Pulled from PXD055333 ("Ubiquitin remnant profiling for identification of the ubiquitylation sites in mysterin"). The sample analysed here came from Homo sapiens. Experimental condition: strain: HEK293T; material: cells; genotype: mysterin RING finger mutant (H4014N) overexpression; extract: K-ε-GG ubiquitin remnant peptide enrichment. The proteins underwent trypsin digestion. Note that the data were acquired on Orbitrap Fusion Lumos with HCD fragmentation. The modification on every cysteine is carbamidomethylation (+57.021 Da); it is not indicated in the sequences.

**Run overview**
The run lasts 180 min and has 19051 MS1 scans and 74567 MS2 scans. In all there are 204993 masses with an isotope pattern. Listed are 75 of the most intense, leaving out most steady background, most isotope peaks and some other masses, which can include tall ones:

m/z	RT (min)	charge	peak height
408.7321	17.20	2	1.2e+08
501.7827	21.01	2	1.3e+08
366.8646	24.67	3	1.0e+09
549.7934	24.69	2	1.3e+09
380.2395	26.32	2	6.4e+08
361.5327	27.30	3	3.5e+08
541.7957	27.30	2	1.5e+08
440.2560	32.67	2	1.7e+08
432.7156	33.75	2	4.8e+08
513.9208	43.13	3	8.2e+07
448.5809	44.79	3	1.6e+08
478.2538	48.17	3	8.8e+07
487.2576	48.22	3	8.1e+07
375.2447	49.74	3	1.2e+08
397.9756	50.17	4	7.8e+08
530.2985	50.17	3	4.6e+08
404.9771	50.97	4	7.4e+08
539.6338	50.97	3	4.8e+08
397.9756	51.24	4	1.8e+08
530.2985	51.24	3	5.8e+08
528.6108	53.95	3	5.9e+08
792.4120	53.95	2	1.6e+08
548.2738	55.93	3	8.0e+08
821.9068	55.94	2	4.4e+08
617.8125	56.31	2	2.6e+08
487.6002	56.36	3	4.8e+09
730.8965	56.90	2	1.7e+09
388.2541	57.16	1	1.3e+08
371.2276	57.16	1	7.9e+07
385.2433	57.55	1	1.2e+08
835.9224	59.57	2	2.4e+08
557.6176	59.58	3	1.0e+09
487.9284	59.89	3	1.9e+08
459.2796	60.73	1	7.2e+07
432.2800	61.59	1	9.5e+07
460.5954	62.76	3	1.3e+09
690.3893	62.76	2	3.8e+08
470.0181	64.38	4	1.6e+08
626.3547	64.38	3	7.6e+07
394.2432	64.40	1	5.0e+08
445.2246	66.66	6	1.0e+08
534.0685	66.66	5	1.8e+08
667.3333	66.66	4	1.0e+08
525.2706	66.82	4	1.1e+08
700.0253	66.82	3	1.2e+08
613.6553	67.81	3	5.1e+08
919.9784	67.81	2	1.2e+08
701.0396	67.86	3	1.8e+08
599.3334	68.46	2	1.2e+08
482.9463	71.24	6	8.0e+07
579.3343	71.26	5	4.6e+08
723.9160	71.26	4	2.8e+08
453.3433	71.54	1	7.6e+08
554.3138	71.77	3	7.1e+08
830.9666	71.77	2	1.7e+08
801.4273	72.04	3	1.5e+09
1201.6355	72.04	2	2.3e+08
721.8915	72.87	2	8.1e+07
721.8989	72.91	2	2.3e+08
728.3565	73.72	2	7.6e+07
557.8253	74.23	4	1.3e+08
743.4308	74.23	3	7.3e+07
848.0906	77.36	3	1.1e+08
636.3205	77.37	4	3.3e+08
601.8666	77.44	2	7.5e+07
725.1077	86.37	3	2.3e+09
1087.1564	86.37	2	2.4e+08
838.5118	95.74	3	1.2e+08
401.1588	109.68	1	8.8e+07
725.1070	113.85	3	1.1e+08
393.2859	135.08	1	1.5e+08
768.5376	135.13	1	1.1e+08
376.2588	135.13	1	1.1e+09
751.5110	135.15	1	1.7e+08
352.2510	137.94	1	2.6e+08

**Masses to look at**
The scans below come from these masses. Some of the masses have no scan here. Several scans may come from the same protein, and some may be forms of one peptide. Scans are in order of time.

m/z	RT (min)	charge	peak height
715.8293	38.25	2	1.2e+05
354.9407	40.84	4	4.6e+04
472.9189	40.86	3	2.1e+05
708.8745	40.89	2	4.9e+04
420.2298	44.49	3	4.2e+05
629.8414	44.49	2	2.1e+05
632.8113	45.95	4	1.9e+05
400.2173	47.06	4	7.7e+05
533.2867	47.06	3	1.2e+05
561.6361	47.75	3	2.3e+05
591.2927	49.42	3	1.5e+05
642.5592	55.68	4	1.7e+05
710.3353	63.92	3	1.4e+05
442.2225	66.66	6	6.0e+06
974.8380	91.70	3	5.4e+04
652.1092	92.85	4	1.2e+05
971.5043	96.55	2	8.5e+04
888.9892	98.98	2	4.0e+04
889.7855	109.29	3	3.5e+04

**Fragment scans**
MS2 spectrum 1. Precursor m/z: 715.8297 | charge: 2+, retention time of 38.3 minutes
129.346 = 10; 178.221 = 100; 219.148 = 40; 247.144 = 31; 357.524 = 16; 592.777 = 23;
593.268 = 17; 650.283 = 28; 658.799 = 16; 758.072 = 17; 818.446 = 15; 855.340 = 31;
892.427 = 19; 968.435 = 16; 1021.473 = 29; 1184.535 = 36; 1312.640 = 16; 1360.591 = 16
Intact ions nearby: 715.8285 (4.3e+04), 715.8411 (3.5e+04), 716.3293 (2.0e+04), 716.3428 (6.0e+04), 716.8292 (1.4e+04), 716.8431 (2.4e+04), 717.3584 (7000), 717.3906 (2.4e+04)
Call: YGK(gg)LTTCTGCR
Probability: 60%
Could also be: something unlisted (prob. 40%)
Protein: Zinc finger MYM-type protein 2 (ZMYM2, Q9UBW7), if the peptide is right
Fragment assignments: [(855.34, "y7"), (968.44, "y8"), (1021.47, "b8-H2O")]

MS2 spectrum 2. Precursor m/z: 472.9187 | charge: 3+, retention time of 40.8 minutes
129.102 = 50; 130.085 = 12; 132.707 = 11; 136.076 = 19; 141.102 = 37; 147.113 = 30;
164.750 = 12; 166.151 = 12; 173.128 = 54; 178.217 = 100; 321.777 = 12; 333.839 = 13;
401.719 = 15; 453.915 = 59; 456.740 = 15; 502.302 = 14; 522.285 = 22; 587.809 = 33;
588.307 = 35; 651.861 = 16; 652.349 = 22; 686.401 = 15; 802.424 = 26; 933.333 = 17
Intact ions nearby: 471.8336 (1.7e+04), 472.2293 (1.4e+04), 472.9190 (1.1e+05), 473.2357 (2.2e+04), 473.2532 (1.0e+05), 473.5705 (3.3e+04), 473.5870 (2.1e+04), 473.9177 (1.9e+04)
Call: K(gg)MLQHYLQNK
Probability: 99%
Protein: Nucleoporin NUP188 (NUP188, Q5SRE5)
Fragment assignments: [(147.11, "y1"), (502.30, "y4"), (802.42, "y6"), (401.72, "y6++"), (522.29, "y8++"), (587.81, "y9++"), (129.10, "y1-H2O"), (130.09, "y1-NH3"), (136.08, "immonium Y"), (588.31, "y9++ M+1")]

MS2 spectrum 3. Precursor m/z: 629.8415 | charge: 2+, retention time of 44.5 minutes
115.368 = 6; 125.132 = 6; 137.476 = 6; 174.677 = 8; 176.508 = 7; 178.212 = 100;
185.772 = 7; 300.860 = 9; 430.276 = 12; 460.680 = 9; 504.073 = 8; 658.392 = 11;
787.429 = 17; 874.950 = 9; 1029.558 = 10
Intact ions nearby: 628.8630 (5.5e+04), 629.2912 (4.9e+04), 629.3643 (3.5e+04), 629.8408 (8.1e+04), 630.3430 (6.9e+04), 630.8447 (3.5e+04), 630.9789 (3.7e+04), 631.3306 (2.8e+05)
Call: GATK(gg)ELDGVVR
Probability: 90%
Protein: Zinc finger MYM-type protein 2 (ZMYM2, Q9UBW7)
Fragment assignments: [(430.28, "y4"), (658.39, "y6"), (787.43, "y7"), (1029.56, "y8")]

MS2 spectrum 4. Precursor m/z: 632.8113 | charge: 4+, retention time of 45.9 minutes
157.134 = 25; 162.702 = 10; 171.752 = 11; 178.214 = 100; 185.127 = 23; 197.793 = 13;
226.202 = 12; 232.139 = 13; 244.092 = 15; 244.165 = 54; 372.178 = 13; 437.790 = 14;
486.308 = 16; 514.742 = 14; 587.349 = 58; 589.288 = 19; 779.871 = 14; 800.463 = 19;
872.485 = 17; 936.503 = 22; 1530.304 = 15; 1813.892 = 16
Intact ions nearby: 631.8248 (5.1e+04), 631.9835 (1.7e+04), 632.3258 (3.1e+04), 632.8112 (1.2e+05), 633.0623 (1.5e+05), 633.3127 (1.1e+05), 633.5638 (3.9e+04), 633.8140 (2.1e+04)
Call: EELLDDNNFISDKESGVHK(gg)PK
Probability: 55%
Could also be: EELLDDNNFISDK(gg)ESGVHKPK (prob. 5%); something unlisted (prob. 40%)
Protein: Zinc finger protein 644 (ZNF644, Q9H582), if the peptide is right
Fragment assignments under the best match: [(244.17, "y2"), (486.31, "y3"), (1813.89, "y15"), (372.18, "b3")]

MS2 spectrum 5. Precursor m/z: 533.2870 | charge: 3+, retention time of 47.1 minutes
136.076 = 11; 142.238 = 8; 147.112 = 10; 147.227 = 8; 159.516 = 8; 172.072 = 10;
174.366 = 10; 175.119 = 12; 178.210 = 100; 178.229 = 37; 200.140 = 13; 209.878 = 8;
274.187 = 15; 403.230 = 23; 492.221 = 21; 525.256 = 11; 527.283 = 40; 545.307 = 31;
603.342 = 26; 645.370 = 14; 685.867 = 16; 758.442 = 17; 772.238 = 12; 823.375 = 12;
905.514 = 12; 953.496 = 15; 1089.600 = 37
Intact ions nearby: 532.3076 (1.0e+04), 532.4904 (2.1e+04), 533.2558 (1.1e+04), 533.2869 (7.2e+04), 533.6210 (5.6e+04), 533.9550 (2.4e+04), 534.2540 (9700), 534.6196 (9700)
Call: QVGSHPSFLK(gg)EVR
Probability: 99%
Protein: Zinc finger MYM-type protein 2 (ZMYM2, Q9UBW7)
Fragment assignments: [(175.12, "y1"), (274.19, "y2"), (403.23, "y3"), (645.37, "y4"), (758.44, "y5"), (905.51, "y6"), (1089.60, "y8"), (545.31, "y8++"), (685.87, "y11++"), (953.50, "b9"), (492.22, "b5-NH3"), (823.38, "b8-NH3"), (200.14, "a2"), (527.28, "precursor-H2O+++")]

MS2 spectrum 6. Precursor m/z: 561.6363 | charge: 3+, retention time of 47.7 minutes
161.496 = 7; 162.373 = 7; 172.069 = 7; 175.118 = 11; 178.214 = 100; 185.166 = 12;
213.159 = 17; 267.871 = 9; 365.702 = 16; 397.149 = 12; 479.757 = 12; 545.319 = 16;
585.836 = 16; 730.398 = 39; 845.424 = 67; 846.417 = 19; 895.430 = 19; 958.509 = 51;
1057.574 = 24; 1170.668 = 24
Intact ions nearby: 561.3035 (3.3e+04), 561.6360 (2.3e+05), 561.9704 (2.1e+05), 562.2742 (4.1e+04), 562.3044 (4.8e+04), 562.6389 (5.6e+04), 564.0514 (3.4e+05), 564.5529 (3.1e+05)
Call: GAGNNVLVIDGQQK(gg)R
Probability: 99%
Protein: Zinc finger MYM-type protein 2 (ZMYM2, Q9UBW7)
Fragment assignments: [(175.12, "y1"), (545.32, "y3"), (730.40, "y5"), (365.70, "y5++"), (845.42, "y6"), (958.51, "y7"), (479.76, "y7++"), (1057.57, "y8"), (1170.67, "y9"), (585.84, "y9++"), (397.15, "b5-NH3"), (185.17, "internal-VL-CO"), (213.16, "internal-VL")]

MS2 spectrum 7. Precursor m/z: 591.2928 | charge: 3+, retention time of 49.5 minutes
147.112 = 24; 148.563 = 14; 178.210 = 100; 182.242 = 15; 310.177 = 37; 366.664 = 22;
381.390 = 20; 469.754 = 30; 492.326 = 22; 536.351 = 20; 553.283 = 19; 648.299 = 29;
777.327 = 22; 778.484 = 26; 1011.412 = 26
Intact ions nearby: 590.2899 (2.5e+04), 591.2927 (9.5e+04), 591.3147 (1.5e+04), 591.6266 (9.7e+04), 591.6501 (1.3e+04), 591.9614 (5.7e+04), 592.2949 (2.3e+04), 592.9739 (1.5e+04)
Call: RPFCSEGCK(gg)LLYK
Probability: 99%
Protein: Zinc finger MYM-type protein 2 (ZMYM2, Q9UBW7)
Fragment assignments: [(147.11, "y1"), (310.18, "y2"), (536.35, "y4"), (778.48, "y5"), (469.75, "y6++"), (648.30, "b5"), (777.33, "b6")]

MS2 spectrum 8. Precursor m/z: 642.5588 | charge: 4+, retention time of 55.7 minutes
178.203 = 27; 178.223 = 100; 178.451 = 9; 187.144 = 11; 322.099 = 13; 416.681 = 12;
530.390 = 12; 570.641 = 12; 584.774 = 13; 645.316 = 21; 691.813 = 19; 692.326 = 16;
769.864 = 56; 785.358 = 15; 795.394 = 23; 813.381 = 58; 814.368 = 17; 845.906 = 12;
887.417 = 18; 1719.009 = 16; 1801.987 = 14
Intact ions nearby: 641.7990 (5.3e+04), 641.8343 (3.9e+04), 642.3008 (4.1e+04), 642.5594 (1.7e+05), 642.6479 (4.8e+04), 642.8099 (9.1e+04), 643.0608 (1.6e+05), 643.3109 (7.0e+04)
Call: TLHETVNFSGVK(gg)RPFCSEGCK
Probability: 50%
Could also be: TLHETVNFSGVKRPFCSEGCK(gg) (prob. 10%); something unlisted (prob. 40%)
Protein: Zinc finger MYM-type protein 2 (ZMYM2, Q9UBW7), if the peptide is right
Fragment assignments under the best match: [(691.81, "y10++"), (769.86, "y12++"), (813.38, "y13++"), (795.39, "b7"), (584.77, "b11-NH3++"), (187.14, "a2")]

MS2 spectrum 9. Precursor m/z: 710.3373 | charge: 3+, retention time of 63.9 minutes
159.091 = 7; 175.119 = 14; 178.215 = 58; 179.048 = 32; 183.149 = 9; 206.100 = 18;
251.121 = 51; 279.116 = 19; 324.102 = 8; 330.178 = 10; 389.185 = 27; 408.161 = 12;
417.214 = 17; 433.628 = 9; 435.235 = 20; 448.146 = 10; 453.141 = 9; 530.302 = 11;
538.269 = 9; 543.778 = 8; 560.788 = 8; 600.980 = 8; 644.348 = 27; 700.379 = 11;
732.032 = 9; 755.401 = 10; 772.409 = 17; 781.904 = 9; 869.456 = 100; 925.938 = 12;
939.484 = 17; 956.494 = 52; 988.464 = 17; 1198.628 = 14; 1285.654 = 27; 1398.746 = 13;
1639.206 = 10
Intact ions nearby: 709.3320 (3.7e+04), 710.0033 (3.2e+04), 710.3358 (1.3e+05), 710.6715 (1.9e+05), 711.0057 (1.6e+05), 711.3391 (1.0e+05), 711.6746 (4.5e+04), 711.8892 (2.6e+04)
Call: MFECYLSK(gg)SPQNLNQR
Probability: 99%
Protein: Zinc finger MYM-type protein 2 (ZMYM2, Q9UBW7)
Fragment assignments: [(175.12, "y1"), (417.21, "y3"), (530.30, "y4"), (644.35, "y5"), (772.41, "y6"), (869.46, "y7"), (435.24, "y7++"), (956.49, "y8"), (1198.63, "y9"), (1285.65, "y10"), (1398.75, "y11"), (925.94, "y14++"), (279.12, "b2"), (408.16, "b3"), (251.12, "a2"), (324.10, "internal-CY"), (330.18, "internal-SK(gg)"), (453.14, "internal-ECY")]

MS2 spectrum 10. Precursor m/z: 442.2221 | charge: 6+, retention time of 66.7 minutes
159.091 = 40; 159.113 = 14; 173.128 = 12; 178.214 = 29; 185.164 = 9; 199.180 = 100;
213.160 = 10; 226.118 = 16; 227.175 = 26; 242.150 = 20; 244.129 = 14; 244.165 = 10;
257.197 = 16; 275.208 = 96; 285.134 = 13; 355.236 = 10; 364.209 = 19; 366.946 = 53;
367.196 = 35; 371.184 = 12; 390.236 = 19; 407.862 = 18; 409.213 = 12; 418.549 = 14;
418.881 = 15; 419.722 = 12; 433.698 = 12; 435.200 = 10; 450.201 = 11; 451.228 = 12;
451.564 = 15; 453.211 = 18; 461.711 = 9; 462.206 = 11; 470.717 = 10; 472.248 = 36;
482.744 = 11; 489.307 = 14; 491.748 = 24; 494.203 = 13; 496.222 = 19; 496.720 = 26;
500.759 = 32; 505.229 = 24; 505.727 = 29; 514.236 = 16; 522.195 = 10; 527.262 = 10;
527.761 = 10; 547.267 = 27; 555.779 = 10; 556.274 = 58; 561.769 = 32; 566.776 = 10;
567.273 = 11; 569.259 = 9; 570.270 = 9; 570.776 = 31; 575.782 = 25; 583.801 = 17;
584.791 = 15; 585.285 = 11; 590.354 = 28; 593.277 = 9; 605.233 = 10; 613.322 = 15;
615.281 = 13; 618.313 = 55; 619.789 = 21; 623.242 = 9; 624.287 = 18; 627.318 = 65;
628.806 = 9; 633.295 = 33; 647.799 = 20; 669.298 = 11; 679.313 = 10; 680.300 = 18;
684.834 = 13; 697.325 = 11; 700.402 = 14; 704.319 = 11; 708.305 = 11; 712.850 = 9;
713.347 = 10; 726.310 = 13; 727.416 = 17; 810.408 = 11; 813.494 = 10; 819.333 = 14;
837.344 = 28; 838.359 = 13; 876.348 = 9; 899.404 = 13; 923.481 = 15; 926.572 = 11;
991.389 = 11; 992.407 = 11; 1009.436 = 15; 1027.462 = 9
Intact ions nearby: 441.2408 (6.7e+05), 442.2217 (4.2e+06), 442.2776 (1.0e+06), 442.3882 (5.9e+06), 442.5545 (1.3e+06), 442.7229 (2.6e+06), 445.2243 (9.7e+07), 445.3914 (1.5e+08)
Call: (ac)-RAPM(ox)LQK(gg)QQAPRMDTPPPEER
Probability: 35%
Could also be: SLSPELREGDPSSSQHLPSTPSSPR (prob. 10%); something unlisted (prob. 55%)
Protein: Coiled-coil domain-containing protein 89 (CCDC89, Q8N998), if the peptide is right
Fragment assignments under the best match: [(470.72, "y8++"), (514.24, "b4"), (627.32, "b5"), (418.55, "b9+++"), (461.71, "y8-H2O++"), (462.21, "y8-NH3++"), (618.31, "b9-H2O++"), (418.88, "b9+++ M+1")]

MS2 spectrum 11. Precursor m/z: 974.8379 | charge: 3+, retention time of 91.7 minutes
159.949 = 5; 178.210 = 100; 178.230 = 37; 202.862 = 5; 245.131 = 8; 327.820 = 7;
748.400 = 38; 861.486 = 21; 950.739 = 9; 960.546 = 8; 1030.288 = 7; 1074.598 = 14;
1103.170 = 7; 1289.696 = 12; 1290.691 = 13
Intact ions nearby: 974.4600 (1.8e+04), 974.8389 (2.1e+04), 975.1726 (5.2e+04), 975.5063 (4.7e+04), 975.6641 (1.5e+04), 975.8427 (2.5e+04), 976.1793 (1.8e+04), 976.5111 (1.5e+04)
Call: PFVAQK(gg)LASSDDFISQNVIPLEAYR
Probability: 90%
Protein: Zinc finger protein 644 (ZNF644, Q9H582)
Fragment assignments: [(748.40, "y6"), (861.49, "y7"), (960.55, "y8"), (1074.60, "y9"), (1289.70, "y11"), (245.13, "b2"), (1290.69, "y11 M+1")]

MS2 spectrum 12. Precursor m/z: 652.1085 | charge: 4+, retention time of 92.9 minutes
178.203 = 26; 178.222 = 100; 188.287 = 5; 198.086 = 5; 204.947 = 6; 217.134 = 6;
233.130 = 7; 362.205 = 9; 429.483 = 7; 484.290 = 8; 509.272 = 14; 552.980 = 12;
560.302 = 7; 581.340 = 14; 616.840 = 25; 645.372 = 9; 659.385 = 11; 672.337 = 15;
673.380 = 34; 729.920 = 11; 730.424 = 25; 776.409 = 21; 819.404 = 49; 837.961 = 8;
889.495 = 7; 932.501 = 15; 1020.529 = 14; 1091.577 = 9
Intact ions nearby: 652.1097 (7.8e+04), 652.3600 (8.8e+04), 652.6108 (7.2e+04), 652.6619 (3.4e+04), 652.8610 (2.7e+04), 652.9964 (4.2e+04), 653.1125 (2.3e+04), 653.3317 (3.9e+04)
Call: IK(gg)QLGSHSPVALLNTLFYFNTK
Probability: 90%
Protein: Zinc finger MYM-type protein 2 (ZMYM2, Q9UBW7)
Fragment assignments: [(362.21, "y3"), (509.27, "y4"), (672.34, "y5"), (819.40, "y6"), (932.50, "y7"), (484.29, "b3"), (616.84, "b11++"), (673.38, "b12++"), (729.92, "b13++"), (645.37, "b17+++")]

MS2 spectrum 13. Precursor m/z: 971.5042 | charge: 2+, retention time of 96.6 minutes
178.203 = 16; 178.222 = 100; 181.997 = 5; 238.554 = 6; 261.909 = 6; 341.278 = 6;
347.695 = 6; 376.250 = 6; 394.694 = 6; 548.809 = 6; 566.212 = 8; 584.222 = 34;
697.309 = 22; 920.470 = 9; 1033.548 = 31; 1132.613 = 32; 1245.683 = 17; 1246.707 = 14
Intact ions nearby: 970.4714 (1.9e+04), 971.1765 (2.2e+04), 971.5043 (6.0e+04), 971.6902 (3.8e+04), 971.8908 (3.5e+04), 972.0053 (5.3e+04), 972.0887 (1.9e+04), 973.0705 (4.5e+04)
Call: (pyro)-QLDEDLLVLDELK(gg)SSK
Probability: 85%
Could also be: something unlisted (prob. 15%)
Protein: Zinc finger MYM-type protein 2 (ZMYM2, Q9UBW7)
Fragment assignments: [(920.47, "y7"), (1033.55, "y8"), (1132.61, "y9"), (1245.68, "y10"), (584.22, "b5"), (697.31, "b6"), (566.21, "b5-H2O")]

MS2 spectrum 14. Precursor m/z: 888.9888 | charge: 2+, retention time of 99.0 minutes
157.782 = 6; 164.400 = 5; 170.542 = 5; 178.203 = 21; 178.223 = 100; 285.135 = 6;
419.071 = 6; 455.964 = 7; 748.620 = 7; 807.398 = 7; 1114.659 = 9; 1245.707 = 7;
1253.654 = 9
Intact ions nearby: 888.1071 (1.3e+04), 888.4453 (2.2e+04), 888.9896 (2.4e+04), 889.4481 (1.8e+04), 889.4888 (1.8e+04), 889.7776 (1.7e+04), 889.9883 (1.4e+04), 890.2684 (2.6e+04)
Call: LSMSLMEQLLK(gg)TLR
Probability: 60%
Could also be: something unlisted (prob. 40%)
Protein: Nucleoporin NUP188 (NUP188, Q5SRE5), if the peptide is right
Fragment assignments: [(1114.66, "y8"), (1245.71, "y9")]

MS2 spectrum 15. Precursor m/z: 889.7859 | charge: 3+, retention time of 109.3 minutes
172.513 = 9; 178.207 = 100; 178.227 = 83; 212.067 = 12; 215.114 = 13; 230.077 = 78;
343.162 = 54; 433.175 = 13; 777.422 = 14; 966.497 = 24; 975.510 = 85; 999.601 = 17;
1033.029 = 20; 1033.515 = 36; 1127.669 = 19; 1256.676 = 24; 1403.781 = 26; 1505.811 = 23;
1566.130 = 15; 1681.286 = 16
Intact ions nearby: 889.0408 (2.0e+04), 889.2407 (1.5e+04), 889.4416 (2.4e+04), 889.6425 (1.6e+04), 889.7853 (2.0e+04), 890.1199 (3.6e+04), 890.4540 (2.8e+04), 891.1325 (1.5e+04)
Call: DNIFIDPGYQTFEQELNK(gg)ILR
Probability: 90%
Protein: Zinc finger MYM-type protein 2 (ZMYM2, Q9UBW7)
Fragment assignments: [(999.60, "y7"), (1127.67, "y8"), (1256.68, "y9"), (1403.78, "y10"), (975.51, "y15++"), (1033.03, "y16++"), (230.08, "b2"), (343.16, "b3"), (966.50, "y15-H2O++"), (212.07, "b2-H2O"), (433.18, "internal-DPGY")]

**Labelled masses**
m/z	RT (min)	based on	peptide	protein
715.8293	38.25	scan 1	YGK(gg)LTTCTGCR (uncertain)	ZMYM2, if the peptide is right
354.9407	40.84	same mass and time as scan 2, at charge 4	K(gg)MLQHYLQNK	NUP188
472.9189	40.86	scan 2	K(gg)MLQHYLQNK	NUP188
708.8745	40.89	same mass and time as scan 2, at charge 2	K(gg)MLQHYLQNK	NUP188
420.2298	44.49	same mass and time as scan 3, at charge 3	GATK(gg)ELDGVVR	ZMYM2
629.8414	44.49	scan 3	GATK(gg)ELDGVVR	ZMYM2
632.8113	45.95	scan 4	EELLDDNNFISDKESGVHK(gg)PK (uncertain)	ZNF644, if the peptide is right
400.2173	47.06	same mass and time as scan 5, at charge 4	QVGSHPSFLK(gg)EVR	ZMYM2
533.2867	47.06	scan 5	QVGSHPSFLK(gg)EVR	ZMYM2
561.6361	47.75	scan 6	GAGNNVLVIDGQQK(gg)R	ZMYM2
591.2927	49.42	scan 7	RPFCSEGCK(gg)LLYK	ZMYM2
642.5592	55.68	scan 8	TLHETVNFSGVK(gg)RPFCSEGCK (uncertain)	ZMYM2, if the peptide is right
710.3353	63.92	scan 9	MFECYLSK(gg)SPQNLNQR	ZMYM2
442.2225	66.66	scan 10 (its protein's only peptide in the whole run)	(ac)-RAPM(ox)LQK(gg)QQAPRMDTPPPEER (only a guess)	CCDC89, if the peptide is right (rests on one peptide)
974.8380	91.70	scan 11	PFVAQK(gg)LASSDDFISQNVIPLEAYR	ZNF644
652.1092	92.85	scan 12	IK(gg)QLGSHSPVALLNTLFYFNTK	ZMYM2
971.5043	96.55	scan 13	(pyro)-QLDEDLLVLDELK(gg)SSK	ZMYM2
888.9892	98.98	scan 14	LSMSLMEQLLK(gg)TLR (uncertain)	NUP188, if the peptide is right
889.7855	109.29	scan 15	DNIFIDPGYQTFEQELNK(gg)ILR	ZMYM2

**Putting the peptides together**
- Scans 3, 5, 6, 7, 9, 12, 13 and 15: 8 peptides of Zinc finger MYM-type protein 2 (ZMYM2, Q9UBW7). These scans cover residues 478-492, 504-516, 701-713, 737-747, 1087-1102, 1160-1180, 1204-1225 and 1306-1321 of its 1377 residues. Scans 1 and 8 may belong here too.